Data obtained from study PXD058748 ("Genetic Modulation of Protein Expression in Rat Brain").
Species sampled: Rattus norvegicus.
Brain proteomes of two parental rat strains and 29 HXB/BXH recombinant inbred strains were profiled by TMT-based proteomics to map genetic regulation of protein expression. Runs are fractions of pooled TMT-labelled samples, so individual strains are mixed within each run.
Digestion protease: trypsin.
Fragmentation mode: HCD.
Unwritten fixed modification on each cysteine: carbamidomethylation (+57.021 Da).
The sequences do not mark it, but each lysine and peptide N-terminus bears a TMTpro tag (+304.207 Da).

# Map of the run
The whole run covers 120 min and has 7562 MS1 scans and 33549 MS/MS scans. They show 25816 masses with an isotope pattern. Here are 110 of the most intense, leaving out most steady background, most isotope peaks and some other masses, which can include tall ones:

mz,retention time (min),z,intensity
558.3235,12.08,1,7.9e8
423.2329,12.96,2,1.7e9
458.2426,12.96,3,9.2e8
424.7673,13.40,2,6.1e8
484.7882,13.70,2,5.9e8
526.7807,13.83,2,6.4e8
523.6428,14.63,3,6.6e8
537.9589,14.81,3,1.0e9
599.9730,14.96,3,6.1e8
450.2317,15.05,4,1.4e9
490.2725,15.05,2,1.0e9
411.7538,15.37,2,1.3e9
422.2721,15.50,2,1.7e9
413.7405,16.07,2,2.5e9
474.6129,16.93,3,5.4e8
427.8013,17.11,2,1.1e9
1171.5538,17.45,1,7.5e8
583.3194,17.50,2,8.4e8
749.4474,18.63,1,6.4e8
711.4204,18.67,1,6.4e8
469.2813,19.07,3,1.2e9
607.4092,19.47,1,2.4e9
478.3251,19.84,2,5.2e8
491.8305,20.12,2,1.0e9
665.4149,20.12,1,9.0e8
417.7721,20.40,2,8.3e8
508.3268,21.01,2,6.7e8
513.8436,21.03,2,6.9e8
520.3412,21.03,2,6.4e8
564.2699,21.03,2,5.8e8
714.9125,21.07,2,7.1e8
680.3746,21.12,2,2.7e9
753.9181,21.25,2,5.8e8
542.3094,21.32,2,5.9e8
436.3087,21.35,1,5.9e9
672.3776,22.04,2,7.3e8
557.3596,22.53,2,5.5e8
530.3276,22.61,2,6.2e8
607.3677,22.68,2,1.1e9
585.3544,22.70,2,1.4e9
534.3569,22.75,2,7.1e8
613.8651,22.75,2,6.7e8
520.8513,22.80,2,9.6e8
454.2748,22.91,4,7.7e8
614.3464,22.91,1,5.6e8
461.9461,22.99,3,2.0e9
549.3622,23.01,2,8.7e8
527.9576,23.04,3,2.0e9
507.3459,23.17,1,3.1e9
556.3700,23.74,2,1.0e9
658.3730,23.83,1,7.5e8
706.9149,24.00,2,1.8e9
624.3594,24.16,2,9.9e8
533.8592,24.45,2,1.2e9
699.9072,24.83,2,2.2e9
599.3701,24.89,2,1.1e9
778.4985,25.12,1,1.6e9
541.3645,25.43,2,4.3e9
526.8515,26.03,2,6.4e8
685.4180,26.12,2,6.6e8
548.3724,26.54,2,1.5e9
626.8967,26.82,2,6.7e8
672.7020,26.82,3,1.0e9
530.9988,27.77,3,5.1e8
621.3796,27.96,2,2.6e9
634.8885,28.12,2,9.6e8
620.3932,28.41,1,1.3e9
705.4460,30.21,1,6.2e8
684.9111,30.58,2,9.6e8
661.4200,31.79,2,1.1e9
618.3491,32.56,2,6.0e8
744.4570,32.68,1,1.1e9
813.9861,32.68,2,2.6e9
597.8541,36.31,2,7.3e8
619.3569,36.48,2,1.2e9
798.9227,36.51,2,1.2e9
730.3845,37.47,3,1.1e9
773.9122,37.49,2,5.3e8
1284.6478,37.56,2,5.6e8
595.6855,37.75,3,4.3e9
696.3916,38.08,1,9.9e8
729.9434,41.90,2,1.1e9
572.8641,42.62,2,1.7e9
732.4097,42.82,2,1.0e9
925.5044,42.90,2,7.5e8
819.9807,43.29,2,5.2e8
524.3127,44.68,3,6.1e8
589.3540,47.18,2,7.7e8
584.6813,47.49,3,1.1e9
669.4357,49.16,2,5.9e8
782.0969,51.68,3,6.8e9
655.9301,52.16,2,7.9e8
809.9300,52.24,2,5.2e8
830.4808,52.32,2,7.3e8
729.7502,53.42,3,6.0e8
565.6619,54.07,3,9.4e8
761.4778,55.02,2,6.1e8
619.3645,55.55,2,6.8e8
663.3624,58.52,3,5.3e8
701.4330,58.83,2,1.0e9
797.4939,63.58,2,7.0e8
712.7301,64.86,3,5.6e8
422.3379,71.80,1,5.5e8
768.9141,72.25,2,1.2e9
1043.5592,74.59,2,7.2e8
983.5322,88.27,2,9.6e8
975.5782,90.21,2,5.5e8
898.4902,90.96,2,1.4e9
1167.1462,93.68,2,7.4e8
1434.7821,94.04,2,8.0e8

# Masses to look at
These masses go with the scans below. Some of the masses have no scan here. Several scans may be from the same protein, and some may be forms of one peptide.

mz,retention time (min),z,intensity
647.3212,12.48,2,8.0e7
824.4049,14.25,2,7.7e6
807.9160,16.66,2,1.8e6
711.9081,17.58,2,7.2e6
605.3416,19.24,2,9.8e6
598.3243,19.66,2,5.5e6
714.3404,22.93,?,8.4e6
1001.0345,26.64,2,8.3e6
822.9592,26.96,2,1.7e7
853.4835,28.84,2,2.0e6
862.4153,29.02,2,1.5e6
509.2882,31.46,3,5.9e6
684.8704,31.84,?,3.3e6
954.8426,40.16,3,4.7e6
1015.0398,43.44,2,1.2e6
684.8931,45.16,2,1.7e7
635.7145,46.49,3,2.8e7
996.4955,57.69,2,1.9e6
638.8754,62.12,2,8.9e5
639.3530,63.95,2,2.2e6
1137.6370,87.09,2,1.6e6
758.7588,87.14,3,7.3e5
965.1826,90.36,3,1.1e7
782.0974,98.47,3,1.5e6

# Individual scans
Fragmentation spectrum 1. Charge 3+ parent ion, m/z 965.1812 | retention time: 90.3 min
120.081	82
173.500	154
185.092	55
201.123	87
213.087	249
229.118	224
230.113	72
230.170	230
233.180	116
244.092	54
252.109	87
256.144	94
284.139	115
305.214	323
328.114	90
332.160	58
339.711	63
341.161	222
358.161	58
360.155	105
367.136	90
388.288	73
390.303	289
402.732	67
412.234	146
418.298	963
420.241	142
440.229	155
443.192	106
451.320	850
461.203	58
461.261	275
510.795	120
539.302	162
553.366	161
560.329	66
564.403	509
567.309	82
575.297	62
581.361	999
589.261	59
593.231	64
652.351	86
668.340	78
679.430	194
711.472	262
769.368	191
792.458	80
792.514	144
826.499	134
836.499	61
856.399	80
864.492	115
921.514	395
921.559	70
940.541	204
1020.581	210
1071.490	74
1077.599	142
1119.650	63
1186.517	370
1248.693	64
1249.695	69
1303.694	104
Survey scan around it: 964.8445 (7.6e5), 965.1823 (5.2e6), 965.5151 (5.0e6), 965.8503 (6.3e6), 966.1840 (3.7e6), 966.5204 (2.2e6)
Call: LYPWGVVEVENPEHNDFLK
Conf.: 99%
Marked peaks:
- 581.361: b2
- 418.298: b1
- 451.320: y1
- 564.403: y2
- 921.514: b5
- 305.214: whole tag
- 390.303: a1
- 711.472: y3
- 229.118: internal VE
- 341.161: internal PWG
- 1020.581: b6
- 940.541: y5
- 539.302: y6(2+)
- 553.366: a2
- 440.229: internal PWGV
- 1077.599: y6
- 826.499: y4
- 284.139: internal PW
- 864.492: b4
- 1303.694: y8
- 256.144: internal PW-CO
- 367.136: internal HND
- 252.109: internal HN
- 201.123: internal VE-CO
- 652.351: y8(2+)
- 120.081: F immonium
- 668.340: internal PWGVVE
- 1249.695: b8 13C
- 1248.693: b8
- 593.231: internal PEHND
- 1119.650: b7
- 836.499: a4
- 358.161: internal EVE
- 244.092: internal EN

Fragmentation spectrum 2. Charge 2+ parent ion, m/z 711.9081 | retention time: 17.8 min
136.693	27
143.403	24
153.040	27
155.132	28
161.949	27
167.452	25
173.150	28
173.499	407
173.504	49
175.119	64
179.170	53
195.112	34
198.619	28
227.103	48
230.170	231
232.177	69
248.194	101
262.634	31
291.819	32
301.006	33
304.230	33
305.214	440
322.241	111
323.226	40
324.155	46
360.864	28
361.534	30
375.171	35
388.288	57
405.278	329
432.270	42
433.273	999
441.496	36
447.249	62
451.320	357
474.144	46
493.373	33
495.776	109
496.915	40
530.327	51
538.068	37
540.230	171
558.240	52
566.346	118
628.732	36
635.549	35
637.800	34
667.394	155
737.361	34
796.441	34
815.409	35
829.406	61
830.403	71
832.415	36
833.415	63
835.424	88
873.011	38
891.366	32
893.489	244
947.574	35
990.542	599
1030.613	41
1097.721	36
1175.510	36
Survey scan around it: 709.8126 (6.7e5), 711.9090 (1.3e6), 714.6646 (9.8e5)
Call: QPPETDK
Conf.: 98%
Marked peaks:
- 433.273: b1
- 990.542: y6
- 305.214: whole tag
- 451.320: y1
- 405.278: a1
- 893.489: y5
- 540.230: internal PPETD
- 667.394: y3
- 566.346: y2
- 495.776: y6(2+)
- 447.249: y5(2+)
- 530.327: b2
- 227.103: internal PE
- 324.155: internal PPE
- 796.441: y4
- 195.112: internal PP

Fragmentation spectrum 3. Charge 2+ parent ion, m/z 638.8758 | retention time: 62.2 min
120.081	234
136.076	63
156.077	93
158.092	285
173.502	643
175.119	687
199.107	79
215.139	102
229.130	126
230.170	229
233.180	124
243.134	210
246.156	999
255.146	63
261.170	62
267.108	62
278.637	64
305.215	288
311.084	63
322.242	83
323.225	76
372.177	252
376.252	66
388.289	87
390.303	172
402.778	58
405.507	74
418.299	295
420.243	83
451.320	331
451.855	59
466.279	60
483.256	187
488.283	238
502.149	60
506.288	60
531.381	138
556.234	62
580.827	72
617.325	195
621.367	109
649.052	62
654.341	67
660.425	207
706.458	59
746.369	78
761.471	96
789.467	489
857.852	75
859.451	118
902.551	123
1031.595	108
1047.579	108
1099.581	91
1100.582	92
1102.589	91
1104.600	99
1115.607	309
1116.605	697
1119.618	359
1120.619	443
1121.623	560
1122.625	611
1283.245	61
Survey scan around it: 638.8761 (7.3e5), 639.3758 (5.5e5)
Call: ILEEIEAR
Conf.: 99%
Marked peaks:
- 246.156: y2
- 175.119: y1
- 789.467: b4
- 418.299: b1
- 305.215: whole tag
- 158.092: y1-NH3
- 372.177: internal LEE
- 488.283: y4
- 660.425: b3
- 617.325: y5
- 390.303: a1
- 531.381: b2
- 229.130: y2-NH3
- 902.551: b5
- 859.451: y7
- 1031.595: b6
- 761.471: a4
- 746.369: y6

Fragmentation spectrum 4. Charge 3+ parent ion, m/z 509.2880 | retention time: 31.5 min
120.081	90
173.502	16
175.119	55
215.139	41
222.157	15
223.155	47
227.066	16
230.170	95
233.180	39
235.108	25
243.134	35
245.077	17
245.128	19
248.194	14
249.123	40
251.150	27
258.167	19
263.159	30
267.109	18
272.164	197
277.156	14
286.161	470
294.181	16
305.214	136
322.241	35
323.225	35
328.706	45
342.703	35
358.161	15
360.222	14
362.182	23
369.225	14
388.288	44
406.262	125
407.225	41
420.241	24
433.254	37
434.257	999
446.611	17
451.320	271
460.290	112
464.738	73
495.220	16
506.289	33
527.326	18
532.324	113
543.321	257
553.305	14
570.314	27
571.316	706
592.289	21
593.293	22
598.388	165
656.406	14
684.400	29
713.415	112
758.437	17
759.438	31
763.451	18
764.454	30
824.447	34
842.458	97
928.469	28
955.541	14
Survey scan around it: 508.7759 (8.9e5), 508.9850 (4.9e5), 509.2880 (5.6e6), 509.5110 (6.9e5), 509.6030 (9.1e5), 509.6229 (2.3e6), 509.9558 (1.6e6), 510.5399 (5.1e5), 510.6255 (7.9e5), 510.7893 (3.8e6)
Call: EHIEDFK
Conf.: 99%
Marked peaks:
- 434.257: b1
- 571.316: b2
- 286.161: b2(2+)
- 451.320: y1
- 543.321: a2
- 598.388: y2
- 305.214: whole tag
- 406.262: a1
- 713.415: y3
- 842.458: y4
- 120.081: F immonium
- 464.738: b5(2+)
- 223.155: internal HI-CO
- 407.225: b4(2+)
- 215.139: internal IE-CO
- 342.703: b3(2+)
- 243.134: internal IE
- 824.447: y4-H2O
- 684.400: b3
- 928.469: b5
- 251.150: internal HI
- 245.077: internal ED
- 495.220: internal HIED
- 227.066: internal ED-H2O
- 358.161: internal IED
- 277.156: b2-H2O(2+)
- 553.305: b2-H2O
- 656.406: a3
- 955.541: y5

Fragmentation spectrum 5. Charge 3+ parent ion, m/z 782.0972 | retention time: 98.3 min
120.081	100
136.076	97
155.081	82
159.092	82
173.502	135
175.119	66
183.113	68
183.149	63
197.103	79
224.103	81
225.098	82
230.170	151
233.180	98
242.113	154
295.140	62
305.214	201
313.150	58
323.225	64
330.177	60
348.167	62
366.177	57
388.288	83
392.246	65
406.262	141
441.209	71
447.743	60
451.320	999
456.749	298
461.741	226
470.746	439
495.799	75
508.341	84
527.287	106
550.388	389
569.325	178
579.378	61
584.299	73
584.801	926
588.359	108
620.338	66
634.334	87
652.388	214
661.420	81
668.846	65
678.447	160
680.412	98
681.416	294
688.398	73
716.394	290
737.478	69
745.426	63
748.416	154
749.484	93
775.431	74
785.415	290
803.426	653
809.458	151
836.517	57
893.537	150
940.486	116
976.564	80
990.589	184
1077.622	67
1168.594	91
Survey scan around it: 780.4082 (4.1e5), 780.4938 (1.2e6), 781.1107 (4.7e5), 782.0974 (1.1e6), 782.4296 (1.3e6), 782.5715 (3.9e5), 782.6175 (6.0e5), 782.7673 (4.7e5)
Call: TYFSHIDVSPGSAQVK
Conf.: 99%
Marked peaks:
- 451.320: y1
- 584.801: b7(2+)
- 803.426: b4
- 470.746: b5(2+)
- 550.388: y2
- 716.394: b3
- 785.415: b4-H2O
- 461.741: b5-H2O(2+)
- 305.214: whole tag
- 990.589: y7
- 569.325: b2
- 678.447: y3
- 242.113: internal SPG
- 893.537: y6
- 406.262: b1
- 940.486: b5
- 527.287: b6(2+)
- 120.081: F immonium
- 136.076: Y immonium
- 749.484: y4
- 1168.594: b7
- 634.334: b8(2+)
- 155.081: internal PG
- 225.098: internal SH
- 224.103: internal SPG-H2O
- 661.420: y3-NH3
- 197.103: internal SH-CO
- 495.799: y7(2+)
- 775.431: a4
- 688.398: a3
- 441.209: internal PGSAQ
- 1077.622: y8
- 668.846: b9-H2O(2+)
- 313.150: internal PGSA
- 366.177: internal HID
- 836.517: y5

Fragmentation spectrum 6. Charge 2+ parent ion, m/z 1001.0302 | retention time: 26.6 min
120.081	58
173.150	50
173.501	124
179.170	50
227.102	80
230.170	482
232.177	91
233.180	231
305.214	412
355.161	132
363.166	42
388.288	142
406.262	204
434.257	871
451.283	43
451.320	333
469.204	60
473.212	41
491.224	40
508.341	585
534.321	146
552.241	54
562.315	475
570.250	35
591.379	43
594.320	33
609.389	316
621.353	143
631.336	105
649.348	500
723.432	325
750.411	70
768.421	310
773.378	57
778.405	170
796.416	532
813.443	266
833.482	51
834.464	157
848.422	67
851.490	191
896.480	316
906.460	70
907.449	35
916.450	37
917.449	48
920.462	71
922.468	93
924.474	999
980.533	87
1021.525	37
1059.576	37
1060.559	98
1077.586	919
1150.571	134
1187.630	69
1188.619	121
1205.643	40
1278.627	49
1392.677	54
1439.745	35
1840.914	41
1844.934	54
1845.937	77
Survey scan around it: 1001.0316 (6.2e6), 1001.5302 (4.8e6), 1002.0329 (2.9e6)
Call: EQSFQPEQNTGK
Conf.: 99%
Marked peaks:
- 924.474: b5
- 1077.586: y7
- 434.257: b1
- 508.341: y2
- 796.416: b4
- 649.348: b3
- 562.315: b2
- 305.214: whole tag
- 451.320: y1
- 723.432: y4
- 609.389: y3
- 896.480: a5
- 768.421: a4
- 406.262: a1
- 851.490: y5
- 778.405: b4-H2O
- 834.464: y5-NH3
- 534.321: a2
- 621.353: a3
- 1150.571: b7
- 355.161: internal QPE
- 1188.619: y8-NH3
- 631.336: b3-H2O
- 1060.559: y7-NH3
- 980.533: y6
- 227.102: internal PE
- 906.460: b5-H2O
- 1187.630: y8-H2O
- 469.204: internal PEQN
- 120.081: F immonium
- 1392.677: b9
- 833.482: y5-H2O
- 1278.627: b8
- 591.379: y3-H2O
- 363.166: internal QSF
- 491.224: internal QSFQ
- 1205.643: y8
- 1021.525: b6
- 1059.576: y7-H2O
- 570.250: internal PEQNT
- 1439.745: y10
- 907.449: b5-NH3
- 594.320: y8-H2O(2+)

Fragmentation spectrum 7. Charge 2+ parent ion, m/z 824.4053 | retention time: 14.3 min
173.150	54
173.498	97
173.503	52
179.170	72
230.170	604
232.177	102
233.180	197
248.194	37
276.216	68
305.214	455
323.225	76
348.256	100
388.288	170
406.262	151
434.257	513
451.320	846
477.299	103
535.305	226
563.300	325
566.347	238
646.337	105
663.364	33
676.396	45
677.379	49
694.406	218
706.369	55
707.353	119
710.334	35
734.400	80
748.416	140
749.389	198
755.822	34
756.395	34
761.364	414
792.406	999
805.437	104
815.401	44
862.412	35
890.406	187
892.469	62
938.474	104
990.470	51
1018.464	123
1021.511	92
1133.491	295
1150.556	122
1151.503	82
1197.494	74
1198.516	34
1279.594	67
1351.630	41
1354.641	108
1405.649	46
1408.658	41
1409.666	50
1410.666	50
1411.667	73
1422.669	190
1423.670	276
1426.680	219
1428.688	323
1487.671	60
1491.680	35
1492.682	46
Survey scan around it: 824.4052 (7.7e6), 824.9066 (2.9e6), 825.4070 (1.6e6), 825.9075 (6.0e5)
Call: EEM[Oxidation]DEQDK
Conf.: 99%
Marked peaks:
- 792.406: parent-CH4SO(2+)
- 451.320: y1
- 434.257: b1
- 305.214: whole tag
- 761.364: b4-CH4SO
- 563.300: b2
- 1133.491: b7-CH4SO
- 566.347: y2
- 535.305: a2
- 694.406: y3
- 890.406: b5-CH4SO
- 406.262: a1
- 1018.464: b6-CH4SO
- 1150.556: y7-CH4SO
- 646.337: b3-CH4SO
- 938.474: y5
- 805.437: y4-H2O
- 1021.511: y6-CH4SO
- 1197.494: b7
- 677.379: y3-NH3
- 676.396: y3-H2O
- 815.401: parent-H2O(2+)
- 710.334: b3

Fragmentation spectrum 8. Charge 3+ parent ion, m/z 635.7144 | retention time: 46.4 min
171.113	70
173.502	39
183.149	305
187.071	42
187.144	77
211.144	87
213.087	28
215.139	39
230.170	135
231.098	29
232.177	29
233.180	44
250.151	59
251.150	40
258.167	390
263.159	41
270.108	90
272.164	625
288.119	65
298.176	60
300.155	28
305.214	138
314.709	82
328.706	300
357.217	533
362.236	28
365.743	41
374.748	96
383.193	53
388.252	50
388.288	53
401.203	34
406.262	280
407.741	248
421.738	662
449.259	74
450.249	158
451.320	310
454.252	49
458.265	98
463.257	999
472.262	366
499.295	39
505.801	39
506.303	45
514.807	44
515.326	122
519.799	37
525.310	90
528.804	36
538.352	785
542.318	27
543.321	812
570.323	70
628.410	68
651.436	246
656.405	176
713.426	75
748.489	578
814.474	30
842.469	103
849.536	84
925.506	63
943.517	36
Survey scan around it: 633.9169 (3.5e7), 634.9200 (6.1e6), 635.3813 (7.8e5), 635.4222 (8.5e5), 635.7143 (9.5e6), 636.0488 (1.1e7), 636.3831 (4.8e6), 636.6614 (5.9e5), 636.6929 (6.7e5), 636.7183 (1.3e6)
Call: THLGETLTPLSK
Conf.: 99%
Marked peaks:
- 463.257: b6-H2O(2+)
- 543.321: b2
- 538.352: y2
- 421.738: b5(2+)
- 272.164: b2(2+)
- 748.489: y4
- 357.217: b4(2+)
- 472.262: b6(2+)
- 451.320: y1
- 183.149: internal PL-CO
- 328.706: b3(2+)
- 406.262: b1
- 651.436: y3
- 656.405: b3
- 305.214: whole tag
- 515.326: a2
- 842.469: b5
- 374.748: y4(2+)
- 525.310: b2-H2O
- 270.108: internal GET-H2O
- 211.144: internal PL
- 849.536: y5
- 187.144: internal TL-CO
- 713.426: b4
- 171.113: internal LG
- 570.323: b8-H2O(2+)
- 628.410: a3
- 288.119: internal GET
- 925.506: b6-H2O
- 298.176: internal PLS
- 187.071: internal GE
- 263.159: b2-H2O(2+)
- 365.743: y4-H2O(2+)
- 251.150: internal HL
- 215.139: internal TL
- 519.799: b7-H2O(2+)
- 943.517: b6
- 528.804: b7(2+)
- 401.203: internal LGET
- 814.474: a5
- 231.098: internal ET
- 213.087: internal ET-H2O
- 300.155: internal LGE

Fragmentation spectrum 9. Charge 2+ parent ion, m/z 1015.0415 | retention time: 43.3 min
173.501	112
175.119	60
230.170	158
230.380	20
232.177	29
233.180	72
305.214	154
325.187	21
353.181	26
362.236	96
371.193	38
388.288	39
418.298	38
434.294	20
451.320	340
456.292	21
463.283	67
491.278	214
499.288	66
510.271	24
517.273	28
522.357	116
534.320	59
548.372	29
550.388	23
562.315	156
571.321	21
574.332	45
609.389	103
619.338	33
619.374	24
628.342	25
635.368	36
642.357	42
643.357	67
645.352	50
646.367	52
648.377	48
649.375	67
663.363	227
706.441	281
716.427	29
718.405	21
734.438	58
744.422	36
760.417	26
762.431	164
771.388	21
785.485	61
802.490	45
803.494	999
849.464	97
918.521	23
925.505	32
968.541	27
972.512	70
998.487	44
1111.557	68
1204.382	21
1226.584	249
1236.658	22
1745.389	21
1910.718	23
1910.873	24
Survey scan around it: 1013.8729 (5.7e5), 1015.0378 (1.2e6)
Call: GEATVSFDDPPSAK
Conf.: 99%
Marked peaks:
- 803.494: y5
- 451.320: y1
- 706.441: y4
- 1226.584: b9
- 663.363: b4
- 491.278: b2
- 762.431: b5
- 562.315: b3
- 305.214: whole tag
- 522.357: y2
- 609.389: y3
- 849.464: b6
- 362.236: b1
- 1111.557: b8
- 463.283: a2
- 785.485: y5-H2O
- 534.320: a3
- 734.438: a5
- 645.352: b4-H2O
- 635.368: a4
- 744.422: b5-H2O
- 517.273: y7(2+)
- 353.181: internal PPSA
- 918.521: y6
- 434.294: y1-NH3

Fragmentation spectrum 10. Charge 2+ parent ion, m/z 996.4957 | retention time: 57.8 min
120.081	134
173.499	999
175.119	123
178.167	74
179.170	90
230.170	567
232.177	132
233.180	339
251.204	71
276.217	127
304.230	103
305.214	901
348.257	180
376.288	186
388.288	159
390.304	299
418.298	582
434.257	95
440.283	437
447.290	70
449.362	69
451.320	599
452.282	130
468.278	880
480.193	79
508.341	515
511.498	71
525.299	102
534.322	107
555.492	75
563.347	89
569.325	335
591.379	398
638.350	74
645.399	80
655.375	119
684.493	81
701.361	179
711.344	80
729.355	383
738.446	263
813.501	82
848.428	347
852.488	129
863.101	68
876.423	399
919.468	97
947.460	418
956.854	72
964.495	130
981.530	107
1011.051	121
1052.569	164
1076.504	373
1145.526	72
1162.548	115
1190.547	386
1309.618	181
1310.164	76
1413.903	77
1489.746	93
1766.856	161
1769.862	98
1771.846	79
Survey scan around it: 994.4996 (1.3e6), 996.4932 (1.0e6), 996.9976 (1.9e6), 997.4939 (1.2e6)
Call: YTCFAENFM[Oxidation]GK
Conf.: 99%
Marked peaks:
- 305.214: whole tag
- 468.278: b1
- 451.320: y1
- 508.341: y2
- 440.283: a1
- 947.460: b5
- 876.423: b4
- 591.379: y3-CH4SO
- 1190.547: b7
- 729.355: b3
- 1076.504: b6
- 848.428: a4
- 569.325: b2
- 738.446: y4-CH4SO
- 701.361: a3
- 1052.569: y7-CH4SO
- 120.081: F immonium
- 964.495: parent-CH4SO(2+)
- 852.488: y5-CH4SO
- 655.375: y3
- 1162.548: a7
- 981.530: y6-CH4SO
- 919.468: a5
- 711.344: b3-H2O
- 480.193: internal TCFA
- 638.350: y3-NH3

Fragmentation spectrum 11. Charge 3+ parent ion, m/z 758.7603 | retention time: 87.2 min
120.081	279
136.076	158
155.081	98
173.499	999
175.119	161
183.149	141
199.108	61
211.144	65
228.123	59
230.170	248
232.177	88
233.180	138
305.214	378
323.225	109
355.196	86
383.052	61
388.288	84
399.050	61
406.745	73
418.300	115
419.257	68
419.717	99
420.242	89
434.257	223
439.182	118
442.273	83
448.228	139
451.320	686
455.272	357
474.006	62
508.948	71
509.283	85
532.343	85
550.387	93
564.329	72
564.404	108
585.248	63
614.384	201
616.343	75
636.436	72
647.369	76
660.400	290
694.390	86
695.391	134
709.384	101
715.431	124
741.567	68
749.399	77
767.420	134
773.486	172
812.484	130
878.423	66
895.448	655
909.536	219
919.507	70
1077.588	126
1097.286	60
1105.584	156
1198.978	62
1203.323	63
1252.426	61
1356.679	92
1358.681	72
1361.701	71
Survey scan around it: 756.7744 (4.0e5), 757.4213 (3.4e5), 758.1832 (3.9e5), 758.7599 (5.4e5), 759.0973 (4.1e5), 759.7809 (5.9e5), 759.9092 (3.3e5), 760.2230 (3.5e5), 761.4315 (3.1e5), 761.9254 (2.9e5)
Call: EFQEGPLLFPPTYK
Conf.: 99%
Marked peaks:
- 451.320: y1
- 895.448: b5
- 305.214: whole tag
- 455.272: y5(2+)
- 120.081: F immonium
- 434.257: b1
- 909.536: y5
- 614.384: y2
- 136.076: Y immonium
- 1105.584: b7
- 812.484: y4
- 1077.588: a7
- 715.431: y3
- 709.384: b3
- 406.745: y4(2+)
- 878.423: b5-NH3

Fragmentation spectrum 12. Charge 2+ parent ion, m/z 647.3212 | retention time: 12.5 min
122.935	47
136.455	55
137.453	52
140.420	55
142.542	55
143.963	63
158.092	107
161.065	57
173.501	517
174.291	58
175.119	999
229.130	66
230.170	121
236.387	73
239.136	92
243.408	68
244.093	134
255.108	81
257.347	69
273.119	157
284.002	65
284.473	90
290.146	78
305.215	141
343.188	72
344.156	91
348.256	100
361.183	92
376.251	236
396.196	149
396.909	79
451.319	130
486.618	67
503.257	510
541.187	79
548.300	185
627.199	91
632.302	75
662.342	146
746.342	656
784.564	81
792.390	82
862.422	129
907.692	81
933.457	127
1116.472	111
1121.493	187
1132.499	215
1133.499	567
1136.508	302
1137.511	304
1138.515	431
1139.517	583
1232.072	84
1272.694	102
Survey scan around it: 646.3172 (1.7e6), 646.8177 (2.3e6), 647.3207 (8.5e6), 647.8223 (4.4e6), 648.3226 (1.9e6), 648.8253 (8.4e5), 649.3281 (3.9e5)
Call: AGDNEAAADR
Conf.: 99%
Marked peaks:
- 175.119: y1
- 746.342: y7
- 503.257: y5
- 376.251: b1
- 548.300: b3
- 273.119: y2-NH3
- 662.342: b4
- 305.215: whole tag
- 862.422: b6
- 933.457: b7
- 158.092: y1-NH3
- 348.256: a1
- 361.183: y3
- 344.156: y3-NH3
- 290.146: y2
- 632.302: y6

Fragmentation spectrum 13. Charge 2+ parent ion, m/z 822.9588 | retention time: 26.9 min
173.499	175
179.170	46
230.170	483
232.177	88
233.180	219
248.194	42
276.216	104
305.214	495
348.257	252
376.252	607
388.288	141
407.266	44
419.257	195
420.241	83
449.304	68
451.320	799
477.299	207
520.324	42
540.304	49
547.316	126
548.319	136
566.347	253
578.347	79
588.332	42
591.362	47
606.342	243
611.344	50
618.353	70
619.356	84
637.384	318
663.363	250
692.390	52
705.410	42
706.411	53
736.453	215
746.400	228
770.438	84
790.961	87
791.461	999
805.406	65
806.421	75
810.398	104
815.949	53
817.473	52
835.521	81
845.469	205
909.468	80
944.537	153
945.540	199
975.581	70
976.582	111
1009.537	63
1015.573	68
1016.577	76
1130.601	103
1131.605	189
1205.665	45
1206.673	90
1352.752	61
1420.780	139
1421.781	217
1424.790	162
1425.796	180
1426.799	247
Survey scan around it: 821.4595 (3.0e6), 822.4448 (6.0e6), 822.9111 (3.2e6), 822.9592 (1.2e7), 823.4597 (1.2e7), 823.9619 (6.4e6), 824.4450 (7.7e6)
Call: ATEGM[Oxidation]VVADK
Conf.: 99%
Marked peaks:
- 451.320: y1
- 376.252: b1
- 305.214: whole tag
- 637.384: y3
- 566.347: y2
- 348.257: a1
- 663.363: b4
- 606.342: b3
- 746.400: b5-CH4SO
- 736.453: y4
- 477.299: b2
- 845.469: b6-CH4SO
- 944.537: b7-CH4SO
- 810.398: b5
- 1130.601: b9-CH4SO
- 790.961: parent-CH4SO(2+)
- 835.521: y5
- 909.468: b6
- 578.347: a3
- 1016.577: b8-CH4SO 13C
- 975.581: y7-CH4SO
- 1015.573: b8-CH4SO
- 449.304: a2
- 1205.665: y9-CH4SO
- 588.332: b3-H2O

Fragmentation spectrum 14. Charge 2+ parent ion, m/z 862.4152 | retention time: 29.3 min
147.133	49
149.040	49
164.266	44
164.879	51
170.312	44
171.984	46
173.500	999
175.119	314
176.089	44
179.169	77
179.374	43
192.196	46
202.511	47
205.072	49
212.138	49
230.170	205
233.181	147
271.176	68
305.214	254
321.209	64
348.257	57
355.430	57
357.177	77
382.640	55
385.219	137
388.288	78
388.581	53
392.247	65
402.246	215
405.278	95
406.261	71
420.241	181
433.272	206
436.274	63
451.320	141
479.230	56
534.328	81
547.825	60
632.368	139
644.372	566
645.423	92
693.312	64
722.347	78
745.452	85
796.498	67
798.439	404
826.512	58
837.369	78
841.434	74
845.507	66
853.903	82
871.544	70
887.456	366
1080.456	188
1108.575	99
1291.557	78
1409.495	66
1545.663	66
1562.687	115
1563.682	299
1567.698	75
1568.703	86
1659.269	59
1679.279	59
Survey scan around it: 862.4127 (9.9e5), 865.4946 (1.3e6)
Call: QCEDQDLENLR
Conf.: 99%
Marked peaks:
- 644.372: y5
- 887.456: y7
- 175.119: y1
- 305.214: whole tag
- 402.246: y3
- 433.272: b1
- 1080.456: b6
- 385.219: y3-NH3
- 405.278: a1
- 853.903: parent-NH3(2+)
- 837.369: b4
- 1291.557: y10
- 722.347: b3
- 357.177: internal QDL
- 271.176: y2-NH3

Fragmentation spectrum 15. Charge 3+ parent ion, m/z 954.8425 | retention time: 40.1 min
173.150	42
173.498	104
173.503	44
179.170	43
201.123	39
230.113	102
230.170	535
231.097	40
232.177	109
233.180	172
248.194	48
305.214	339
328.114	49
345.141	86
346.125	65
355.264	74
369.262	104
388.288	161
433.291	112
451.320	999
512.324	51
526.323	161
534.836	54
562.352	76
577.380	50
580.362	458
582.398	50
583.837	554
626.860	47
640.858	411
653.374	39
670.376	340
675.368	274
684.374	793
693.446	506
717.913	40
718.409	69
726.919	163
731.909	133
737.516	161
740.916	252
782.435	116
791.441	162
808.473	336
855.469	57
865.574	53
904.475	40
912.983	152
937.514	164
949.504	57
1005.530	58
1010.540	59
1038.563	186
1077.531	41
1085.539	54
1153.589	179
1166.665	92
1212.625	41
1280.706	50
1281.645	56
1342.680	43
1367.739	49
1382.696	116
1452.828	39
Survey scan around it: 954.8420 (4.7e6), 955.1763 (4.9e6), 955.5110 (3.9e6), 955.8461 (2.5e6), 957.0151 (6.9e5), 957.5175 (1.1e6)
Call: KQGEDNSITQDTEDLEK
Conf.: 99%
Marked peaks:
- 451.320: y1
- 684.374: b7(2+)
- 583.837: b5(2+)
- 693.446: y3
- 580.362: y2
- 640.858: b6(2+)
- 305.214: whole tag
- 808.473: y4
- 675.368: b7-H2O(2+)
- 740.916: b8(2+)
- 1038.563: y6
- 1153.589: y7
- 937.514: y5
- 791.441: b9(2+)
- 526.323: b4(2+)
- 737.516: b1
- 912.983: b11(2+)
- 731.909: b8-H2O(2+)
- 782.435: b9-H2O(2+)
- 1382.696: y9
- 433.291: b2(2+)
- 369.262: b1(2+)
- 230.113: internal TQ
- 1166.665: b5
- 345.141: internal TQD
- 562.352: y2-H2O
- 346.125: internal DTE
- 855.469: b10(2+)
- 1281.645: y8
- 1085.539: b14(2+)
- 865.574: b2
- 1280.706: b6
- 1367.739: b7
- 328.114: internal DTE-H2O
- 904.475: b11-NH3(2+)
- 231.097: internal TE
- 201.123: internal SI

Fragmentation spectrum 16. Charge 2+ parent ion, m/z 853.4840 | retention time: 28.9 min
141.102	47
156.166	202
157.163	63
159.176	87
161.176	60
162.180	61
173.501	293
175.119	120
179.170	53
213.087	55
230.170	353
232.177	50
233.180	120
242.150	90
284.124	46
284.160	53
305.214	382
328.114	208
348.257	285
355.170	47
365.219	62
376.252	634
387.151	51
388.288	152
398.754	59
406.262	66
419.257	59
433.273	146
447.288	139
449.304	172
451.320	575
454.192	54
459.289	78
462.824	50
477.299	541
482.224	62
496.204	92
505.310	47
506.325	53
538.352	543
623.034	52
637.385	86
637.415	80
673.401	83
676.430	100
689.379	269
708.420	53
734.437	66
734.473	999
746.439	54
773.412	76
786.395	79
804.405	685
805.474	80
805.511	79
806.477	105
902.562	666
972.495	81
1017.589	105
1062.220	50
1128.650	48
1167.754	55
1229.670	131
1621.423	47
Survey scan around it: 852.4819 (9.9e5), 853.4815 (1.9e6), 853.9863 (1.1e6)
Call: ATPDDPAPVSK
Conf.: 99%
Marked peaks:
- 734.473: y4
- 804.405: b5
- 902.562: y6
- 376.252: b1
- 451.320: y1
- 538.352: y2
- 477.299: b2
- 305.214: whole tag
- 348.257: a1
- 689.379: b4
- 328.114: internal PDD
- 449.304: a2
- 1229.670: y9
- 1017.589: y7
- 496.204: internal PDDPA
- 972.495: b7
- 637.415: y3
- 786.395: b5-H2O
- 805.511: y5
- 459.289: b2-H2O
- 365.219: internal PAPV
- 213.087: internal PD
- 284.160: internal PVS
- 284.124: internal DPA

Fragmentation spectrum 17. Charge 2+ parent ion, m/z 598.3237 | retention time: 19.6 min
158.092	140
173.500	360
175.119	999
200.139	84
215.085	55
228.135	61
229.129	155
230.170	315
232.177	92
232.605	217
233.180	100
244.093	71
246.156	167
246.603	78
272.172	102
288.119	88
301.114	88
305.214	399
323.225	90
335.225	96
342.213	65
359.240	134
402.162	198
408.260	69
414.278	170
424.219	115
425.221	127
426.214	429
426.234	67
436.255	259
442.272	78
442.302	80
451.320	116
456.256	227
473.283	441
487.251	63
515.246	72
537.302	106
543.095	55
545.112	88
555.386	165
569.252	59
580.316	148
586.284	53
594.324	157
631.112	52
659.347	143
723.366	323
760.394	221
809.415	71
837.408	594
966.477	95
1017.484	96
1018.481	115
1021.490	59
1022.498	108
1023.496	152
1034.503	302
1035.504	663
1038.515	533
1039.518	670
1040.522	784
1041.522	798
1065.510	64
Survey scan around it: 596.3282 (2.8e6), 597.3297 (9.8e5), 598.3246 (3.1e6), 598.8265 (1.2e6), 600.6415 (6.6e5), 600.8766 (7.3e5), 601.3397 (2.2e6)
Call: MTGENIAR
Conf.: 99%
Marked peaks:
- 175.119: y1
- 837.408: b5
- 473.283: y4
- 305.214: whole tag
- 723.366: b4
- 436.255: b1
- 456.256: y4-NH3
- 760.394: y7
- 402.162: internal TGEN
- 246.156: y2
- 594.324: b3
- 229.129: y2-NH3
- 659.347: y6
- 158.092: y1-NH3
- 359.240: y3
- 537.302: b2
- 301.114: internal GEN
- 288.119: internal TGE
- 809.415: a5
- 408.260: a1
- 342.213: y3-NH3

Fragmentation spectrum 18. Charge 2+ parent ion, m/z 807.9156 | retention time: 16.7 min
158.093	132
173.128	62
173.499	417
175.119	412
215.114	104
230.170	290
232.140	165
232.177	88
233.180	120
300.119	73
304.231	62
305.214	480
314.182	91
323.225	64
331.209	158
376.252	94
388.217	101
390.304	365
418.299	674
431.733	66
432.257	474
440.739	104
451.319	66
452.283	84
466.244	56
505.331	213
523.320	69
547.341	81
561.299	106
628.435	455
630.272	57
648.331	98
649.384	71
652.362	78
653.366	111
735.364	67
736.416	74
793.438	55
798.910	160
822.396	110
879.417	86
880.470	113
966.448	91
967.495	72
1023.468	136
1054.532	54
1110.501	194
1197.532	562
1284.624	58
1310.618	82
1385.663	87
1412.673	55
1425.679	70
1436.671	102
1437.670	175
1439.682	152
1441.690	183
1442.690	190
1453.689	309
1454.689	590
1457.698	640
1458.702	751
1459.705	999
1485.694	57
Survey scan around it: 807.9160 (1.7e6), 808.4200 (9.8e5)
Call: LSSGSGSSSETVGR
Conf.: 99%
Marked peaks:
- 418.299: b1
- 1197.532: y13
- 305.214: whole tag
- 432.257: y4
- 175.119: y1
- 390.304: a1
- 505.331: b2
- 1110.501: y12
- 232.140: y2
- 798.910: parent-H2O(2+)
- 331.209: y3
- 1023.468: y11
- 158.093: y1-NH3
- 880.470: b7
- 822.396: y8
- 561.299: y5
- 215.114: y2-NH3
- 648.331: y6
- 314.182: y3-NH3
- 966.448: y10
- 879.417: y9
- 736.416: b5
- 967.495: b8
- 649.384: b4
- 735.364: y7
- 1284.624: b11
- 793.438: b6
- 1054.532: b9

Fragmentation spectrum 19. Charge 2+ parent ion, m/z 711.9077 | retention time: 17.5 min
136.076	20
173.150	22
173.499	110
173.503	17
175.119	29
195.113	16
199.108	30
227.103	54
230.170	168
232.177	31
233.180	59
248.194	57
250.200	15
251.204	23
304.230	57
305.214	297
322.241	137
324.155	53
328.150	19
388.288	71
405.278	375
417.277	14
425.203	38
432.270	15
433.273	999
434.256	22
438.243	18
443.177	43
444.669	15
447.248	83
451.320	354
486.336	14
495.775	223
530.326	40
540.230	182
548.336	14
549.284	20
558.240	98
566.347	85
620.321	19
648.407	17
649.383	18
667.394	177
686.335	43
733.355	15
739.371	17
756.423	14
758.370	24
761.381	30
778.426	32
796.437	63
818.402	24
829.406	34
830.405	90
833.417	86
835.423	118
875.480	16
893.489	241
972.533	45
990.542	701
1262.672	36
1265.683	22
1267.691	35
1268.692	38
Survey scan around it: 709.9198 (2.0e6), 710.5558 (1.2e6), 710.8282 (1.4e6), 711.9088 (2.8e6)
Same precursor as scan 2 and at about the same time. The peaks in common include that scan's y1, y2, y3, y4, y5, y5(2+), y6 and y6(2+).
Call: QPPETDK
Conf.: 99%
Marked peaks:
- 433.273: b1
- 990.542: y6
- 405.278: a1
- 451.320: y1
- 305.214: whole tag
- 893.489: y5
- 495.775: y6(2+)
- 540.230: internal PPETD
- 667.394: y3
- 566.347: y2
- 447.248: y5(2+)
- 796.437: y4
- 227.103: internal PE
- 324.155: internal PPE
- 972.533: y6-H2O
- 443.177: internal PETD
- 530.326: b2
- 425.203: internal PPET
- 778.426: y4-H2O
- 199.108: internal PE-CO
- 328.150: internal PET
- 438.243: y5-H2O(2+)
- 649.383: y3-H2O
- 875.480: y5-H2O
- 195.113: internal PP
- 756.423: b4
- 548.336: y2-H2O

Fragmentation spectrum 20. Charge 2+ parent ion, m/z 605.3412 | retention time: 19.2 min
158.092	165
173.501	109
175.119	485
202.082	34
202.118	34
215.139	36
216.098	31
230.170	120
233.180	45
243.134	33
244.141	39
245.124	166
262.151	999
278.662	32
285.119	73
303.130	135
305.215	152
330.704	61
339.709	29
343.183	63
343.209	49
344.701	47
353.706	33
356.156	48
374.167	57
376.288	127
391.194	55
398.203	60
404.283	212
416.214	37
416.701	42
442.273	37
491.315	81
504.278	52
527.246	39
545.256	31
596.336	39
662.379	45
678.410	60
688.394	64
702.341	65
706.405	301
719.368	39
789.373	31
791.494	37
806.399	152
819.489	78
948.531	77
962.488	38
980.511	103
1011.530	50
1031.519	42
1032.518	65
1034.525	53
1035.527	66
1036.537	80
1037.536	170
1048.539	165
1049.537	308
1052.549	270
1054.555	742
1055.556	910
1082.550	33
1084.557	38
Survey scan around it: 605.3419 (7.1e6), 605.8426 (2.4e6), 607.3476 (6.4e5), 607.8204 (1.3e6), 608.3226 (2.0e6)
Call: VSNTLESR
Conf.: 99%
Marked peaks:
- 262.151: y2
- 175.119: y1
- 706.405: b4
- 404.283: b1
- 245.124: y2-NH3
- 158.092: y1-NH3
- 806.399: y7
- 305.215: whole tag
- 303.130: internal SNT
- 376.288: a1
- 491.315: b2
- 819.489: b5
- 948.531: b6
- 285.119: internal SNT-H2O
- 702.341: y6-NH3
- 688.394: b4-H2O
- 678.410: a4
- 374.167: y3-NH3
- 391.194: y3
- 504.278: y4
- 244.141: y2-H2O
- 596.336: parent-H2O(2+)
- 719.368: y6
- 416.214: internal SNTL
- 791.494: a5
- 215.139: internal TL
- 202.082: internal SN
- 243.134: internal LE
- 216.098: internal NT
- 789.373: y7-NH3

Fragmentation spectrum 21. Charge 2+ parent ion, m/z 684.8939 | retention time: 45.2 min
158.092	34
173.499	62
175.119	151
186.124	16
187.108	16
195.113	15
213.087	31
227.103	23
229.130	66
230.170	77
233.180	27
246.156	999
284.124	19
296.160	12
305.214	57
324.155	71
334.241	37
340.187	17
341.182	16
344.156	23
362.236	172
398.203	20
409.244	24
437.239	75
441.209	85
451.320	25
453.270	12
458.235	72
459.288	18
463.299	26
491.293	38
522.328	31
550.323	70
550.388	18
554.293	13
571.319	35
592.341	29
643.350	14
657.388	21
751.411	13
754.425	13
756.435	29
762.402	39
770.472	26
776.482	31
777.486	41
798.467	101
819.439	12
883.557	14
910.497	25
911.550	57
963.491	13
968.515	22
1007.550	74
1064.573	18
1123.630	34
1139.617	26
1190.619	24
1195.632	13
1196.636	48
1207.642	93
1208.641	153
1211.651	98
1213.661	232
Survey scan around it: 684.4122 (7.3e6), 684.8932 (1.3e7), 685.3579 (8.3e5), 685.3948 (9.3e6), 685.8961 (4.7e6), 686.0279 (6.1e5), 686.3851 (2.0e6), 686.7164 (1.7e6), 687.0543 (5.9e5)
Call: GPPELLPDAR
Conf.: 99%
Marked peaks:
- 246.156: y2
- 362.236: b1
- 175.119: y1
- 798.467: b5
- 441.209: y4-NH3
- 437.239: internal PPEL
- 1007.550: y9
- 458.235: y4
- 324.155: internal PPE
- 550.323: internal PPELL
- 229.130: y2-NH3
- 911.550: b6
- 305.214: whole tag
- 334.241: a1
- 571.319: y5
- 158.092: y1-NH3
- 1123.630: b8
- 213.087: internal PD
- 770.472: a5
- 910.497: y8
- 344.156: y3-NH3
- 227.103: internal PE
- 284.124: internal PDA
- 459.288: b2
- 340.187: internal PEL
- 195.113: internal PP
- 883.557: a6
- 554.293: y5-NH3
- 453.270: internal PELL

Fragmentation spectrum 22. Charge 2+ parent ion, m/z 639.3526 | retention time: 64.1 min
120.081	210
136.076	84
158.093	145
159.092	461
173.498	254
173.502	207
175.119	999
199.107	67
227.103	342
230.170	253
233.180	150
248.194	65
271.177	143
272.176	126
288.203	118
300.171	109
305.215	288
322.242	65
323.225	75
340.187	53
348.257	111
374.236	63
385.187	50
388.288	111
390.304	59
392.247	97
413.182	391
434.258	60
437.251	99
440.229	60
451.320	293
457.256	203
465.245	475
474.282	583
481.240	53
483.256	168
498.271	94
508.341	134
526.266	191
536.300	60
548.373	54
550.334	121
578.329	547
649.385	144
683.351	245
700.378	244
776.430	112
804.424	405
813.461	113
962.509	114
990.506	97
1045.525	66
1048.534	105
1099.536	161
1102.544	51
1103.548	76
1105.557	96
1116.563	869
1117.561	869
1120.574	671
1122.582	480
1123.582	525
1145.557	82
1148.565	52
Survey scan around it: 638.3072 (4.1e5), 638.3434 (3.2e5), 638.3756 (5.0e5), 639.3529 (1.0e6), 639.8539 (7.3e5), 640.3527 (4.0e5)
Call: CLPEWLR
Conf.: 95%
Marked peaks:
- 175.119: y1
- 474.282: y3
- 578.329: b2
- 465.245: b1
- 159.092: W immonium
- 804.424: b4
- 413.182: internal PEW
- 305.215: whole tag
- 683.351: y5-NH3
- 700.378: y5
- 457.256: y3-NH3
- 526.266: internal LPEW
- 158.093: y1-NH3
- 271.177: y2-NH3
- 550.334: a2
- 288.203: y2
- 962.509: a5
- 813.461: y6
- 776.430: a4
- 437.251: a1
- 990.506: b5
- 340.187: internal LPE

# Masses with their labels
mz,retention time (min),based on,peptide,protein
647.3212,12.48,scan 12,AGDNEAAADR,Cntn2
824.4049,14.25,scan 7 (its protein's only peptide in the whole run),EEM[Oxidation]DEQDK,Thrap3 (rests on one peptide)
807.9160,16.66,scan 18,LSSGSGSSSETVGR,Arhgef17
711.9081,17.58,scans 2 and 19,QPPETDK,Mtdh
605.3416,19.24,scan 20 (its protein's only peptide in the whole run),VSNTLESR,Atp6v1e1 (rests on one peptide)
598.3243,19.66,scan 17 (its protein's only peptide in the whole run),MTGENIAR,Nipal3 (rests on one peptide)
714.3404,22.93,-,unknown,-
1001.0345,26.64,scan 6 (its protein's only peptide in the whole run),EQSFQPEQNTGK,Wdr18 (rests on one peptide)
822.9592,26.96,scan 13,ATEGM[Oxidation]VVADK,Psmb7
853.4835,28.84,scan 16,ATPDDPAPVSK,Arhgef17
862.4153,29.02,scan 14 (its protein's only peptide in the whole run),QCEDQDLENLR,Complement component C7 (A0ABK0M8W6) (rests on one peptide)
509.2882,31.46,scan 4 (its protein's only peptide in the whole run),EHIEDFK,Adnp (rests on one peptide)
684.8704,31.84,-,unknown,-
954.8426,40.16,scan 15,KQGEDNSITQDTEDLEK,Mtdh
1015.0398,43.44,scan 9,GEATVSFDDPPSAK,Taf15
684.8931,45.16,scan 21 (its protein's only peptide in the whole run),GPPELLPDAR,Arhgef33 (rests on one peptide)
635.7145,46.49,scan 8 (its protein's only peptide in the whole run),THLGETLTPLSK,Vgf (rests on one peptide)
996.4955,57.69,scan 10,YTCFAENFM[Oxidation]GK,Cntn2
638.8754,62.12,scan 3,ILEEIEAR,Gcfc2
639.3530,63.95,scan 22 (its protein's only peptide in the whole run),CLPEWLR,Rab30 (rests on one peptide)
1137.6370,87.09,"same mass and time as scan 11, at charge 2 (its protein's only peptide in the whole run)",EFQEGPLLFPPTYK,Inpp5k (rests on one peptide)
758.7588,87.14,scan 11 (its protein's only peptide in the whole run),EFQEGPLLFPPTYK,Inpp5k (rests on one peptide)
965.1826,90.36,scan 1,LYPWGVVEVENPEHNDFLK,Septin2
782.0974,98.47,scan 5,TYFSHIDVSPGSAQVK,Hba1 (or a close relative)

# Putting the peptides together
- Scans 2, 15 and 19: 2 peptides of Protein LYRIC (Mtdh, Q9Z1W6). These scans cover residues 150-156 and 450-466 of its 581 residues.
- Scans 10 and 12: 2 peptides of Contactin-2 (Cntn2, P22063). These scans cover residues 488-498 and 856-865 of its 1040 residues.
- Scans 16 and 18: 2 peptides of Rho guanine nucleotide exchange factor 17 (Arhgef17, A0A0G2JXT9). These scans cover residues 1041-1051 and 2032-2045 of its 2057 residues.